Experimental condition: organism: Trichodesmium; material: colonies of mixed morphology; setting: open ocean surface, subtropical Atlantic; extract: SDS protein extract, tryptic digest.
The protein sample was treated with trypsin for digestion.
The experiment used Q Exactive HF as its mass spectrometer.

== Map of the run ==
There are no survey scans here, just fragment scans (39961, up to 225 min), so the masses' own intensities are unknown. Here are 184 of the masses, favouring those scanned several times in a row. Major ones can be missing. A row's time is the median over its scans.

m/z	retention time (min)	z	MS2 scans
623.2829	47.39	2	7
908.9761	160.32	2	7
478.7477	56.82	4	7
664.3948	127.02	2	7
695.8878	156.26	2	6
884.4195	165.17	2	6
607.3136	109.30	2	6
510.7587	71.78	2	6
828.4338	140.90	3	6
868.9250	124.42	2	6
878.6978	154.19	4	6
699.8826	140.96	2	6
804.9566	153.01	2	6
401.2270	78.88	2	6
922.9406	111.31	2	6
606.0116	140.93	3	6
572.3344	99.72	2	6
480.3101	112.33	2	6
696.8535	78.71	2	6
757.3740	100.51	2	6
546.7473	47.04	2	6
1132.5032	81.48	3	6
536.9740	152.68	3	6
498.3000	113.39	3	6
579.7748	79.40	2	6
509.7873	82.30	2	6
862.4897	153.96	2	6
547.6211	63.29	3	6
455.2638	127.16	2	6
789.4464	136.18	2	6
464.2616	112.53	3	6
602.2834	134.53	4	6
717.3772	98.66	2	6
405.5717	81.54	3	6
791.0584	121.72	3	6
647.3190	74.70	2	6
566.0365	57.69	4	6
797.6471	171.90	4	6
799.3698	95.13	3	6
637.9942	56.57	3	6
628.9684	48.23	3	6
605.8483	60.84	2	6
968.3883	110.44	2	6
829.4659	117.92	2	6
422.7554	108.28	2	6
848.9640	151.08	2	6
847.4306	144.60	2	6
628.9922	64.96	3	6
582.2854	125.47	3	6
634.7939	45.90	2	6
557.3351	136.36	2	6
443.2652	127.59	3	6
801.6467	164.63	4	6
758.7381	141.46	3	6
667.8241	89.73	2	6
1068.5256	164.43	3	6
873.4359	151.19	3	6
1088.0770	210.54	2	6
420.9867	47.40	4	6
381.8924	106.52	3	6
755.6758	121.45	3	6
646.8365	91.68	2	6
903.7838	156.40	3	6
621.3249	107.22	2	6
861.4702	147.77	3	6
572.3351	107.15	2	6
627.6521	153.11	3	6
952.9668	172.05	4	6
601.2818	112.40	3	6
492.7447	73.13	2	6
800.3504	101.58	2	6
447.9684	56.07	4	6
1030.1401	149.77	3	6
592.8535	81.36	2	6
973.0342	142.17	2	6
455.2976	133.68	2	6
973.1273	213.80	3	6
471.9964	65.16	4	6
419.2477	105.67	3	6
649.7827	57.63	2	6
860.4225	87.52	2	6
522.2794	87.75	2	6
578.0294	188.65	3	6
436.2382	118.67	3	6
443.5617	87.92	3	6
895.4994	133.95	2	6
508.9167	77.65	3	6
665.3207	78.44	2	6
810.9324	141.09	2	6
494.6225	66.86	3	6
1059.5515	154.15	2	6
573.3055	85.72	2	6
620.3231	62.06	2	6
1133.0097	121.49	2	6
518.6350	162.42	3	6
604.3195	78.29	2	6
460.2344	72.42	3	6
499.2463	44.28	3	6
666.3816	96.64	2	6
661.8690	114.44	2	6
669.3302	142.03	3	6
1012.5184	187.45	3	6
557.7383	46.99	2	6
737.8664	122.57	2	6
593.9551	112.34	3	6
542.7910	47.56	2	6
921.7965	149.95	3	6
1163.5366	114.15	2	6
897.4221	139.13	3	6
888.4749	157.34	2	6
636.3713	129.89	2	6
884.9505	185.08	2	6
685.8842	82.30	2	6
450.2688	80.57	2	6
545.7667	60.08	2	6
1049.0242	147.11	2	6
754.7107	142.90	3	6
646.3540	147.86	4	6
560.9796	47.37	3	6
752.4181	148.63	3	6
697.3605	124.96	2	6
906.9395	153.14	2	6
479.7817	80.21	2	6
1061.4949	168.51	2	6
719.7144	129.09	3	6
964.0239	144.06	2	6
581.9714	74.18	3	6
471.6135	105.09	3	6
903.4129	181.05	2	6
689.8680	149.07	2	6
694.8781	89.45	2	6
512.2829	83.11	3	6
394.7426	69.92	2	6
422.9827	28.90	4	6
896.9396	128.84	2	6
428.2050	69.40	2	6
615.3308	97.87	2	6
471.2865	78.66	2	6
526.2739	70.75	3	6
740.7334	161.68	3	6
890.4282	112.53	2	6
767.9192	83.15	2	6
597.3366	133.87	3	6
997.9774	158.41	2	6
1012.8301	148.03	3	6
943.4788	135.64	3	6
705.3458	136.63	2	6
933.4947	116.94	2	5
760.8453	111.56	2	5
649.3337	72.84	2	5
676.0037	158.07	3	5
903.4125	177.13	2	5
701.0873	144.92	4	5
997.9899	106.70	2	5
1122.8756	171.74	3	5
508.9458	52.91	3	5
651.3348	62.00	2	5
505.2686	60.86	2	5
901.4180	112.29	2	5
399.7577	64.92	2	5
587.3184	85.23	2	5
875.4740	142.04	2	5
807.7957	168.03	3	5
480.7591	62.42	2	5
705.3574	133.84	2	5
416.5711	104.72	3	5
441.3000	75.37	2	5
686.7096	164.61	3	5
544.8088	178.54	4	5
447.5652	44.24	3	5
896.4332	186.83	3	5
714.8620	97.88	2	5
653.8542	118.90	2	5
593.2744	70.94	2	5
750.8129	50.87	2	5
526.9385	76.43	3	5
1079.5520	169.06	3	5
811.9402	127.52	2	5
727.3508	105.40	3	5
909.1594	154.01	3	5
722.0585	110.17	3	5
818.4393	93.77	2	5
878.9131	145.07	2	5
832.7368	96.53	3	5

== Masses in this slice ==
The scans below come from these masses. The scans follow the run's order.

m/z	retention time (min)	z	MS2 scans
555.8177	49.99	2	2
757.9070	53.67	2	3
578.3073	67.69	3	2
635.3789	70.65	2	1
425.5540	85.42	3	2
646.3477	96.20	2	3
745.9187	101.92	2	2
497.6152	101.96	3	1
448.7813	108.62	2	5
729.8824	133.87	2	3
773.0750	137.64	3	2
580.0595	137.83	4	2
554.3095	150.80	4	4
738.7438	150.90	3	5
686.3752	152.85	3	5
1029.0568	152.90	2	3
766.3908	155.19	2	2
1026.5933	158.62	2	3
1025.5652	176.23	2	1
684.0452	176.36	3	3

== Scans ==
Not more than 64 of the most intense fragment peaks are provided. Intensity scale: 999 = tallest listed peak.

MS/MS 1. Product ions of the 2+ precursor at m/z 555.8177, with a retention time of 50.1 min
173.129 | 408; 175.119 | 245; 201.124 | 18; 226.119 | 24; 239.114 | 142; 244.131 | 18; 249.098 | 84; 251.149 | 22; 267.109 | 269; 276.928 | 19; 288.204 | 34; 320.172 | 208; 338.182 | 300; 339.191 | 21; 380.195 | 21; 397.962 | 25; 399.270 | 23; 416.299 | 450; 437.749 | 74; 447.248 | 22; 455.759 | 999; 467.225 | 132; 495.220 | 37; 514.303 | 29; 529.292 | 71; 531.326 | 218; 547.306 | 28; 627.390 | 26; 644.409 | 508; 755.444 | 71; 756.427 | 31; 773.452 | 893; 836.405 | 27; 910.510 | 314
Match: SIHEIDKIR
Probability: 99%
Peak identities: 455.759 [y7++], 773.452 [y6+], 644.409 [y5+], 416.299 [y3+], 173.129 [a2+], 910.510 [y7+], 338.182 [b3+], 267.109 [internal HE], 175.119 [y1+], 531.326 [y4+], 320.172 [b3-H2O+], 239.114 [internal HE-CO], 467.225 [b4+], 249.098 [internal HE-H2O], 755.444 [y6-H2O+], 495.220 [internal HEID], 288.204 [y2+], 756.427 [y6-NH3+], 514.303 [y4-NH3+], 547.306 [prec-NH3++], 399.270 [y3-NH3+], 447.248 [y7-NH3++], 251.149 [internal IH], 380.195 [internal IHE], 201.124 [b2+], 244.131 [internal DK]

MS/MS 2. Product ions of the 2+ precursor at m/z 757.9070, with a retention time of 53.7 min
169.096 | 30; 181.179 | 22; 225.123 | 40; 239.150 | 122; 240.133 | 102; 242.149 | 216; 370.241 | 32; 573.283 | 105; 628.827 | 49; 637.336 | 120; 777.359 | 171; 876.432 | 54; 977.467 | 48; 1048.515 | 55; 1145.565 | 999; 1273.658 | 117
Match: IQKPATVGGPYNNR
Probability: 90%
Peak identities: 1145.565 [y11+], 242.149 [b2+], 777.359 [y7+], 637.336 [y12++], 1273.658 [y12+], 573.283 [y11++], 1048.515 [y10+], 876.432 [y8+], 628.827 [y12-NH3++], 977.467 [y9+], 225.123 [b2-NH3+], 370.241 [b3+], 169.096 [internal PA]

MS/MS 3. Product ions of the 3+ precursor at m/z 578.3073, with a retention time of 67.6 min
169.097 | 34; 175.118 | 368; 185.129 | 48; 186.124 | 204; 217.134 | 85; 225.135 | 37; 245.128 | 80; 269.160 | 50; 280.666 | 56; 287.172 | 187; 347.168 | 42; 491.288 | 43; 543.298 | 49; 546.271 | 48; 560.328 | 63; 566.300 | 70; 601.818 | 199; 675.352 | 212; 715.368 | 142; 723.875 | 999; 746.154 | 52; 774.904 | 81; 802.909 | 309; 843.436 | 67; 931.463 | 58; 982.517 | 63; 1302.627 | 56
Match: KGTPFAAQTAAESAARR
Probability: 99%
Peak identities: 723.875 [y14++], 175.118 [y1+], 802.909 [y16++], 675.352 [y13++], 186.124 [b2+], 601.818 [y12++], 287.172 [b3+], 715.368 [y14-NH3++], 217.134 [internal PF-CO], 245.128 [internal PF], 566.300 [y11++], 560.328 [y5+], 280.666 [y5++], 269.160 [b3-H2O+], 543.298 [y5-NH3+], 169.097 [b2-NH3+]

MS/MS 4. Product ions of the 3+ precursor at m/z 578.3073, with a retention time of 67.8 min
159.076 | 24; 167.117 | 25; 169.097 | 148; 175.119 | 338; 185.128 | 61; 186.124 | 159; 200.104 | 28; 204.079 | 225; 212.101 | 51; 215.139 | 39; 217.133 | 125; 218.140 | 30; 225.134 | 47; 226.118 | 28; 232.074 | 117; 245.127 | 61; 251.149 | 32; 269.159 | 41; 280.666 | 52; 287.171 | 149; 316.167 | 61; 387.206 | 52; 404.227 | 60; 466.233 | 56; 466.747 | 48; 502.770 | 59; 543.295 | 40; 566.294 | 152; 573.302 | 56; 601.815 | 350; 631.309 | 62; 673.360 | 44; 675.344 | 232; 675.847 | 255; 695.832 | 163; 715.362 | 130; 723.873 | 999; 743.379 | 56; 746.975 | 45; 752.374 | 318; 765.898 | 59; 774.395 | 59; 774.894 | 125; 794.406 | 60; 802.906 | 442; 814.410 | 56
Same precursor as scan 3 and at about the same time. Shared peaks include that scan's b3+, y1+, y5++, y11++, y12++, y13++, y14++ and y16++.
Match: KGTPFAAQTAAESAARR
Probability: 99%
Peak identities: 723.873 [y14++], 802.906 [y16++], 601.815 [y12++], 175.119 [y1+], 675.847 [y13++ M+1], 675.344 [y13++], 186.124 [b2+], 566.294 [y11++], 287.171 [b3+], 169.097 [b2-NH3+], 715.362 [y14-NH3++], 217.133 [internal PF-CO], 245.127 [internal PF], 316.167 [internal PFA], 794.406 [y16-NH3++], 774.395 [y15++], 814.410 [y8-NH3+], 743.379 [y7-NH3+], 280.666 [y5++], 466.747 [y9++], 673.360 [b7+], 269.159 [b3-H2O+], 543.295 [y5-NH3+], 200.104 [internal AQ], 159.076 [internal GT]

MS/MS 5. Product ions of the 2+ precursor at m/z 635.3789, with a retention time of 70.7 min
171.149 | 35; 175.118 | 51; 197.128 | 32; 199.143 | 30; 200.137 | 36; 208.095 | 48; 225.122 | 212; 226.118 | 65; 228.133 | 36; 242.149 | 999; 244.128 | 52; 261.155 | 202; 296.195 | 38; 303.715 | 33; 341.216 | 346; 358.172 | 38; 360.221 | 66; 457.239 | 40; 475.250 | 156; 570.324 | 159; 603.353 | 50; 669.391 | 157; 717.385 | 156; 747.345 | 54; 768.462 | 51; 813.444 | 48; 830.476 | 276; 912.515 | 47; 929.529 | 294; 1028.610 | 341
Match: LQVVLNKDVNK
Probability: 99%
Peak identities: 242.149 [b2+], 341.216 [b3+], 1028.610 [y9+], 929.529 [y8+], 830.476 [y7+], 225.122 [b2-NH3+], 261.155 [y2+], 570.324 [y10-NH3++], 475.250 [y4+], 717.385 [y6+], 360.221 [y3+], 244.128 [y2-NH3+], 603.353 [y5+], 813.444 [y7-NH3+], 912.515 [y8-NH3+], 457.239 [y4-H2O+], 358.172 [internal NKD], 228.133 [internal QV], 200.137 [internal QV-CO], 171.149 [internal VV-CO], 199.143 [internal VV]

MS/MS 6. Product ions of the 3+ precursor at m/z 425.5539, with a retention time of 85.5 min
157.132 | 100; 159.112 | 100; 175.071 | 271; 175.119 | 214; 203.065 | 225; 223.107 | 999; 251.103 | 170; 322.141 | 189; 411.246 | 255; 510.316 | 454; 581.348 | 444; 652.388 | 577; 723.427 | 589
Match: DSVSYAAAVVHR
Probability: 99%
Peak identities: 223.107 [internal SY-CO], 723.427 [y7+], 652.388 [y6+], 510.316 [y4+], 581.348 [y5+], 175.071 [a2+], 411.246 [y3+], 203.065 [b2+], 175.119 [y1+], 322.141 [internal SYA], 251.103 [internal SY]

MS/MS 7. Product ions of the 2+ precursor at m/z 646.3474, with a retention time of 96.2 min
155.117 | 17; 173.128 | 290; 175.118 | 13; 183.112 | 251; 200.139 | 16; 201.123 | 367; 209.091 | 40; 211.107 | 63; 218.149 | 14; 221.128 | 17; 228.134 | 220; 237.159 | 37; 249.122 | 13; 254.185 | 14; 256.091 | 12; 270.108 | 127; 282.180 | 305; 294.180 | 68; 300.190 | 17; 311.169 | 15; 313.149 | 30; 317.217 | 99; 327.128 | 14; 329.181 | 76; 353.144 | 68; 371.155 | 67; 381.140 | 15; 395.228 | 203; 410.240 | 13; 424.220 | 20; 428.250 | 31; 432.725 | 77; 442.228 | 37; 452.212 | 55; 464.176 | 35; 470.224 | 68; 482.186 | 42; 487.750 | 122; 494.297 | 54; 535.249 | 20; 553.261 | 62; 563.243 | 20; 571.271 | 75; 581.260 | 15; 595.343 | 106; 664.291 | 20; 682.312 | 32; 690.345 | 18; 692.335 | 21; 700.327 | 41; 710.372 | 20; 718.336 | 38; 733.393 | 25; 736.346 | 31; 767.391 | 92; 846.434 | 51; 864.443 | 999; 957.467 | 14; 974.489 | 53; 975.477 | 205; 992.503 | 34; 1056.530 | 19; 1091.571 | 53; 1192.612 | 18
Match: VTVQPGDTVTFK
Probability: 99%
Peak identities: 864.443 [y8+], 201.123 [b2+], 282.180 [b3-H2O+], 173.128 [a2+], 183.112 [b2-H2O+], 228.134 [internal VQ], 975.477 [y9-NH3+], 395.228 [y3+], 270.108 [internal PGD], 487.750 [y9-H2O++], 595.343 [y5+], 767.391 [y7+], 432.725 [y8++], 329.181 [internal TVQ], 571.271 [internal PGDTVT], 470.224 [internal PGDTV], 294.180 [y2+], 371.155 [internal PGDT], 494.297 [y4+], 974.489 [y9-H2O+], 1091.571 [y10+], 846.434 [y8-H2O+], 992.503 [y9+], 428.250 [b4+], 710.372 [y6+], 1192.612 [y11+], 300.190 [b3+], 221.128 [internal TF-CO], 200.139 [internal VQ-CO], 311.169 [internal TVQ-H2O], 410.240 [b4-H2O+], 249.122 [internal TF]

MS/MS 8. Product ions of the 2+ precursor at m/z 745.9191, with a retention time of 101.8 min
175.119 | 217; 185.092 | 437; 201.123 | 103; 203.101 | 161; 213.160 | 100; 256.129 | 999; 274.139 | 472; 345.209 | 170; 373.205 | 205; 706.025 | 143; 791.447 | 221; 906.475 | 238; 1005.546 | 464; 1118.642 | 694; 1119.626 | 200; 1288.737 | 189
Match: TTAVLVDNRFQVK
Probability: 99%
Peak identities: 256.129 [b3-H2O+], 1118.642 [y9+], 274.139 [b3+], 1005.546 [y8+], 185.092 [b2-H2O+], 906.475 [y7+], 791.447 [y6+], 373.205 [b4+], 1288.737 [y11+], 345.209 [a4+], 203.101 [b2+], 213.160 [internal VL]

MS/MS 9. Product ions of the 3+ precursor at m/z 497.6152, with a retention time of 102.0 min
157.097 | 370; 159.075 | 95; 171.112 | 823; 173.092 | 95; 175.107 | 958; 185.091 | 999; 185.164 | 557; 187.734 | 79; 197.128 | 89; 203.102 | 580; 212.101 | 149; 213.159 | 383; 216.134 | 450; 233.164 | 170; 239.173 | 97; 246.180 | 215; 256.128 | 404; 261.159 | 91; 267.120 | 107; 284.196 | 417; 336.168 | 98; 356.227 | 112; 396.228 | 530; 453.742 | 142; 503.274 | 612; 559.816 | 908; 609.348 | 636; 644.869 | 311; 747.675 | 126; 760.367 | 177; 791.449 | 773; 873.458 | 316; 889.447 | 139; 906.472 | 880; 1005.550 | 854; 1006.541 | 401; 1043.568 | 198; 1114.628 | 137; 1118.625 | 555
The same neutral mass as scan 8, at another charge and at about the same time. Recurring here: scan 8's b2+, y6+, y7+, y8+ and y9+.
Match: TTAVLVDNRFQVK
Probability: 99%
Peak identities: 185.091 [b2-H2O+], 175.107 [a2+], 559.816 [y9++], 906.472 [y7+], 1005.550 [y8+], 171.112 [internal AV], 791.449 [y6+], 609.348 [y10++], 503.274 [y8++], 203.102 [b2+], 185.164 [internal VL-CO], 1118.625 [y9+], 396.228 [y6++], 284.196 [internal AVL], 256.128 [b3-H2O+], 213.159 [internal VL], 644.869 [y11++], 246.180 [y2+], 453.742 [y7++], 889.447 [y7-NH3+], 356.227 [y3-H2O+], 173.092 [internal TA], 261.159 [y4++]

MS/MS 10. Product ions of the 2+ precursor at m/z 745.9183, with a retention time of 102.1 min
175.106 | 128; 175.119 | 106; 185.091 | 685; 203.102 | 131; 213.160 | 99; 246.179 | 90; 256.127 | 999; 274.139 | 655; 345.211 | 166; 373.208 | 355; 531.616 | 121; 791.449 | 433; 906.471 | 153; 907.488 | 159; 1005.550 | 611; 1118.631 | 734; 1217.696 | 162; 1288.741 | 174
Same precursor as scan 8 and at about the same time. Recurring here: that scan's b2+, b3+, b4+, y6+, y7+, y8+, y9+ and y11+.
Match: TTAVLVDNRFQVK
Probability: 99%
Peak identities: 256.127 [b3-H2O+], 1118.631 [y9+], 185.091 [b2-H2O+], 274.139 [b3+], 1005.550 [y8+], 791.449 [y6+], 373.208 [b4+], 1288.741 [y11+], 345.211 [a4+], 1217.696 [y10+], 906.471 [y7+], 203.102 [b2+], 175.106 [a2+], 213.160 [internal VL], 246.179 [y2+]

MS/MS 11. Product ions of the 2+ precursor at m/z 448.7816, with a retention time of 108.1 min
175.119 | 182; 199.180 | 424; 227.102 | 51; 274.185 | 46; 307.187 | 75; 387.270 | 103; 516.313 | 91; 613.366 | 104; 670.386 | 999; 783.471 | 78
Match: LLGPELVR
Probability: 99%
Peak identities: 670.386 [y6+], 199.180 [a2+], 175.119 [y1+], 613.366 [y5+], 387.270 [y3+], 516.313 [y4+], 783.471 [y7+], 307.187 [y5++], 227.102 [internal PE], 274.185 [y2+]

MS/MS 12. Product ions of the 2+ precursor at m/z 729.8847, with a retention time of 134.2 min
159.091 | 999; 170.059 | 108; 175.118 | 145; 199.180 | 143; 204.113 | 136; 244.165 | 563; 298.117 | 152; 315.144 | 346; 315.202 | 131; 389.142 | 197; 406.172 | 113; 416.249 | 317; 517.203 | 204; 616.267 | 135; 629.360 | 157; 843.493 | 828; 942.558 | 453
Match: SDWQVITGGVTAPK
Probability: 99%
Peak identities: 159.091 [Imm-W], 843.493 [y9+], 244.165 [y2+], 942.558 [y10+], 315.144 [internal WQ], 416.249 [y4+], 517.203 [b4+], 389.142 [b3+], 629.360 [y7+], 616.267 [b5+], 315.202 [y3+]

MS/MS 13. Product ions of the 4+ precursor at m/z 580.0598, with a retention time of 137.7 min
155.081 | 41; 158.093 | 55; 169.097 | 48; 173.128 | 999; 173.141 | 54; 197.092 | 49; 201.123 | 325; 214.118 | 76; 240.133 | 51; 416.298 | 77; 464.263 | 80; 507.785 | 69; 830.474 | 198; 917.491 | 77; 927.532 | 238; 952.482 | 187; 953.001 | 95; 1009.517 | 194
Match: SIVNADAEARYLSPGELDRIK
Probability: 90%
Peak identities: 173.128 [a2+], 201.123 [b2+], 927.532 [y8+], 830.474 [y7+], 1009.517 [y18++], 952.482 [y17++], 464.263 [y8++], 416.298 [y3+], 214.118 [internal VN], 507.785 [y9++], 155.081 [internal PG]

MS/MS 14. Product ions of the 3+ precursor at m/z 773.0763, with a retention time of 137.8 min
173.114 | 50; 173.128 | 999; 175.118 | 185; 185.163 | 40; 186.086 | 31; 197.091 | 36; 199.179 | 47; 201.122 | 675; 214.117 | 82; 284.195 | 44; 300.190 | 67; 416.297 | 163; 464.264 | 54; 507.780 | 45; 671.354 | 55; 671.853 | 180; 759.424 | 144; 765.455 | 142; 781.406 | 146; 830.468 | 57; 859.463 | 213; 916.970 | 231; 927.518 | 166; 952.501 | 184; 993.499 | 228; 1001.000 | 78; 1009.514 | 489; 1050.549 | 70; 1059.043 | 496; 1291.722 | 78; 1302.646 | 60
Same neutral mass as scan 13, in a different charge state and at about the same time. The peaks in common include scan 13's b2+, y3+, y7+, y8+, y8++, y9++, y17++ and y18++.
Match: SIVNADAEARYLSPGELDRIK
Probability: 99%
Peak identities: 173.128 [a2+], 201.122 [b2+], 1059.043 [y19++], 1009.514 [y18++], 916.970 [y16++], 859.463 [y15++], 952.501 [y17++], 927.518 [y8+], 416.297 [y3+], 759.424 [y13++], 214.117 [internal VN], 1001.000 [y18-NH3++], 300.190 [b3+], 830.468 [y7+], 464.264 [y8++], 507.780 [y9++], 186.086 [internal NA]

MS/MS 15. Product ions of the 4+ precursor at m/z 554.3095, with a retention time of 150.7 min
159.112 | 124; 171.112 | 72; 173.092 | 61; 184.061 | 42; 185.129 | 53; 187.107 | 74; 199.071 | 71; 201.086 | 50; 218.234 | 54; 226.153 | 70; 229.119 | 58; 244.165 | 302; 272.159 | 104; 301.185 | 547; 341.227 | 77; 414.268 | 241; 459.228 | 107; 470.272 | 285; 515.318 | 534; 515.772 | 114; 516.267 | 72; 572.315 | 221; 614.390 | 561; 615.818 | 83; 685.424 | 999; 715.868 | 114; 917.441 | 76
Match: RALEKGM[+15.9949]DILAESVAVTLGPK
Probability: 99%
Peak identities: 685.424 [y7+], 614.390 [y6+], 301.185 [y3+], 515.318 [y5+], 244.165 [y2+], 470.272 [b4+], 414.268 [y4+], 572.315 [b10++], 159.112 [internal SV-CO], 715.868 [b13++], 515.772 [b9++], 459.228 [b8++], 272.159 [internal AVT], 341.227 [b3+], 917.441 [b8+], 187.107 [internal SV], 171.112 [internal VA], 226.153 [y2-H2O+], 173.092 [internal AE-CO], 229.119 [internal DI], 185.129 [internal AL], 201.086 [internal AE]

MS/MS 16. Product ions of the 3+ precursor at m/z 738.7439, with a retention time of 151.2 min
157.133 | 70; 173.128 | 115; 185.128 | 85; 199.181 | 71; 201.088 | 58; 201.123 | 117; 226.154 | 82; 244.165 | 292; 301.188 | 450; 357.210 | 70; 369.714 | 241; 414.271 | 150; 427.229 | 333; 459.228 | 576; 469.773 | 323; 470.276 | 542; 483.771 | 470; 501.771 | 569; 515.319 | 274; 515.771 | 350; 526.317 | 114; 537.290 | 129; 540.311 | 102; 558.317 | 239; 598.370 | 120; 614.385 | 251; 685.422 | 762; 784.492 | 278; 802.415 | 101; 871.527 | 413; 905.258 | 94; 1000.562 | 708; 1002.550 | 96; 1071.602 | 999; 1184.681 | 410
Same neutral mass as scan 15, at another charge and at about the same time. Recurring here: scan 15's b8++, b9++, y2+, y3+, y4+, y5+, y6+ and y7+.
Match: RALEKGM[+15.9949]DILAESVAVTLGPK
Probability: 99%
Peak identities: 1071.602 [y11+], 685.422 [y7+], 1000.562 [y10+], 459.228 [b8++], 470.276 [b4+], 301.188 [y3+], 871.527 [y9+], 1184.681 [y12+], 515.771 [b9++], 244.165 [y2+], 784.492 [y8+], 515.319 [y5+], 614.385 [y6+], 414.271 [y4+], 598.370 [b5+], 201.123 [internal VT], 173.128 [internal VT-CO], 802.415 [b7+], 185.128 [internal AL], 226.154 [y2-H2O+], 157.133 [internal AL-CO], 357.210 [internal SVAV], 201.088 [internal AE]

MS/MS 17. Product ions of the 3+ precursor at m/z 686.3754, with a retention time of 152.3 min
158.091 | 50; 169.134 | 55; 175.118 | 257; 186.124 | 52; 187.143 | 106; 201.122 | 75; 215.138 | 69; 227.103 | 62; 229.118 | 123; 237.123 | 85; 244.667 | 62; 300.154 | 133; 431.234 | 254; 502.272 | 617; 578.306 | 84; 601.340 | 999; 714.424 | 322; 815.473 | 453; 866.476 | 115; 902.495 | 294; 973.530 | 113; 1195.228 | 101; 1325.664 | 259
Match: LDAVNRITSNASTIVANAAR
Probability: 99%
Peak identities: 601.340 [y6+], 502.272 [y5+], 815.473 [y8+], 714.424 [y7+], 902.495 [y9+], 1325.664 [b13-H2O+], 175.118 [y1+], 431.234 [y4+], 300.154 [b3+], 229.118 [b2+], 866.476 [b8-NH3+], 973.530 [y10+], 187.143 [internal IT-CO], 578.306 [b11++], 201.122 [a2+], 215.138 [internal IT], 158.091 [y1-NH3+]

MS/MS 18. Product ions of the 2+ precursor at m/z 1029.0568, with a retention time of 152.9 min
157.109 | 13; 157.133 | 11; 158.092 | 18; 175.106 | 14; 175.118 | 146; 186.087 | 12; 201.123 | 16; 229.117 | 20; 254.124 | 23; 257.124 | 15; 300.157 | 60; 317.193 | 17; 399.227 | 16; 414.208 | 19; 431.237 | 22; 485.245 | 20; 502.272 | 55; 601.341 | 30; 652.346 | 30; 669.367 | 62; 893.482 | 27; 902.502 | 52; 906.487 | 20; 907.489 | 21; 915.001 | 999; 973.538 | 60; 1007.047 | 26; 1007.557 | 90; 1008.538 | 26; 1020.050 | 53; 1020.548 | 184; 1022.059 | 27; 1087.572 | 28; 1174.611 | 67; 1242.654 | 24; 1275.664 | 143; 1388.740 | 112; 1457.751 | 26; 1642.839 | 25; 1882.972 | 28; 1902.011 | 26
Same neutral mass as scan 17, at another charge. Shared peaks include scan 17's b2+, b3+, y1+, y4+, y5+, y6+, y9+ and y10+.
Match: LDAVNRITSNASTIVANAAR
Probability: 99%
Peak identities: 915.001 [y18++], 1020.548 [prec-NH3++], 175.118 [y1+], 1275.664 [y13+], 1388.740 [y14+], 1174.611 [y12+], 669.367 [b6+], 300.157 [b3+], 973.538 [y10+], 502.272 [y5+], 1020.050 [prec-H2O++], 902.502 [y9+], 601.341 [y6+], 652.346 [b6-NH3+], 1882.972 [b19+], 1087.572 [y11+], 1242.654 [b12+], 431.237 [y4+], 485.245 [y5-NH3+], 906.487 [b18++], 229.117 [b2+], 414.208 [y4-NH3+], 158.092 [y1-NH3+], 317.193 [y3+], 201.123 [a2+], 399.227 [b4+], 257.124 [internal ANA], 157.109 [y1-H2O+], 186.087 [internal NA]

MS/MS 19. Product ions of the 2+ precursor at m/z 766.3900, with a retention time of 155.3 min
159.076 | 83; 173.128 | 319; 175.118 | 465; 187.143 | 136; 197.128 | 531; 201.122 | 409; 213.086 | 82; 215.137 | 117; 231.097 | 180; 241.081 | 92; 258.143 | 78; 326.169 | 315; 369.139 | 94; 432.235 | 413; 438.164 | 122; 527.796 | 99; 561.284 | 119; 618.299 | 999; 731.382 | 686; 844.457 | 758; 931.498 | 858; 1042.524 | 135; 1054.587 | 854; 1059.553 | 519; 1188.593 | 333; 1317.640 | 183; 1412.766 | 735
Match: ITEESQLIYNGHK
Probability: 98%
Peak identities: 618.299 [y5+], 844.457 [y7+], 731.382 [y6+], 197.128 [b2-H2O+], 1059.553 [y9+], 1188.593 [y10+], 326.169 [b3-H2O+], 1317.640 [y11+], 231.097 [internal TE], 187.143 [a2+], 1042.524 [y9-NH3+], 215.137 [b2+], 213.086 [internal TE-H2O]

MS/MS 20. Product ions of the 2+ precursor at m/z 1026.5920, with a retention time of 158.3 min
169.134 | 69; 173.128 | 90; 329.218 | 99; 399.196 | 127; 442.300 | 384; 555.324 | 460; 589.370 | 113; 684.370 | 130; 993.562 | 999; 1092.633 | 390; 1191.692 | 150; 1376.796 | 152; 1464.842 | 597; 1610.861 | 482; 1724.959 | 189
Match: TVKLFSGQVVPVIEPVSPR
Probability: 99%
Peak identities: 993.562 [y9+], 1610.861 [y15+], 555.324 [y5+], 1092.633 [y10+], 442.300 [b4+], 1376.796 [y13+], 1191.692 [y11+], 684.370 [y6+], 589.370 [b5+], 329.218 [b3+], 173.128 [a2+]

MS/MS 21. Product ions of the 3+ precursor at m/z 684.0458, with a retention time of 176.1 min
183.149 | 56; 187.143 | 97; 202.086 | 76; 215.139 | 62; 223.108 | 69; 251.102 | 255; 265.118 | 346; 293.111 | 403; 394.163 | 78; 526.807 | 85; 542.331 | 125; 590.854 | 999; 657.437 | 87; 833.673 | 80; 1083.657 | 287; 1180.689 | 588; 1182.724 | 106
Match: YETLSYLPPLTDLQIRK
Probability: 90%
Peak identities: 590.854 [y10++], 1180.689 [y10+], 293.111 [b2+], 265.118 [a2+], 1083.657 [y9+], 251.102 [internal SY], 542.331 [y9++], 187.143 [internal TL-CO], 657.437 [y5+], 394.163 [b3+], 223.108 [internal SY-CO], 215.139 [internal TL]

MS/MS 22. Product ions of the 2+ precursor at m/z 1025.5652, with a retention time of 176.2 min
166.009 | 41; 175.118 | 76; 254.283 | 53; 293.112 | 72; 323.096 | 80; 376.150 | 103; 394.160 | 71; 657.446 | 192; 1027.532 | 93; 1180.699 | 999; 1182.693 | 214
The same neutral mass as scan 21, in a different charge state and at about the same time. The peaks in common include scan 21's b2+, b3+, y5+ and y10+.
Match: YETLSYLPPLTDLQIRK
Probability: 90%
Peak identities: 1180.699 [y10+], 657.446 [y5+], 376.150 [b3-H2O+], 293.112 [b2+], 394.160 [b3+]

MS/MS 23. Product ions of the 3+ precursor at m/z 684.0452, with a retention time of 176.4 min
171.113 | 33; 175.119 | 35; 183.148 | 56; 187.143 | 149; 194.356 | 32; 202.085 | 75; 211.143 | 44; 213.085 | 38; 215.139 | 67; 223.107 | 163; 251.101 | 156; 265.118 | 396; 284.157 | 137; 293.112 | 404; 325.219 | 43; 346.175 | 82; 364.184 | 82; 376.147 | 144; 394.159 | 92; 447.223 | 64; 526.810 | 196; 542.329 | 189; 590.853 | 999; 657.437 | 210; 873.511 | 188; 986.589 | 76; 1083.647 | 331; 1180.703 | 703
The same precursor as scan 21 and at about the same time. Shared peaks include that scan's b2+, b3+, y5+, y9+, y9++, y10+ and y10++.
Match: YETLSYLPPLTDLQIRK
Probability: 90%
Peak identities: 590.853 [y10++], 1180.703 [y10+], 293.112 [b2+], 265.118 [a2+], 1083.647 [y9+], 657.437 [y5+], 542.329 [y9++], 873.511 [y7+], 223.107 [internal SY-CO], 251.101 [internal SY], 187.143 [internal TL-CO], 376.147 [b3-H2O+], 394.159 [b3+], 346.175 [internal LSY-H2O], 364.184 [internal LSY], 986.589 [y8+], 215.139 [internal TL], 183.148 [internal LP-CO], 211.143 [internal LP]

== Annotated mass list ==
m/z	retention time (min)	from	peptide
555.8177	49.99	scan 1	SIHEIDKIR
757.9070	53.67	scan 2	IQKPATVGGPYNNR
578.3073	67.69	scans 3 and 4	KGTPFAAQTAAESAARR
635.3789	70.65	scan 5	LQVVLNKDVNK
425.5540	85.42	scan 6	DSVSYAAAVVHR
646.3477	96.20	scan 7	VTVQPGDTVTFK
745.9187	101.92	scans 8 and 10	TTAVLVDNRFQVK
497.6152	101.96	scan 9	TTAVLVDNRFQVK
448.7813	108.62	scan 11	LLGPELVR
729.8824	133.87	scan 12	SDWQVITGGVTAPK
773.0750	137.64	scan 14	SIVNADAEARYLSPGELDRIK
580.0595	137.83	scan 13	SIVNADAEARYLSPGELDRIK
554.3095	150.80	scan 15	RALEKGM[+15.9949]DILAESVAVTLGPK
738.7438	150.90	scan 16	RALEKGM[+15.9949]DILAESVAVTLGPK
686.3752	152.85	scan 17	LDAVNRITSNASTIVANAAR
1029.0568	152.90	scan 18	LDAVNRITSNASTIVANAAR
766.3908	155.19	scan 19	ITEESQLIYNGHK
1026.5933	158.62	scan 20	TVKLFSGQVVPVIEPVSPR
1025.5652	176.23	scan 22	YETLSYLPPLTDLQIRK
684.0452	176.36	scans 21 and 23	YETLSYLPPLTDLQIRK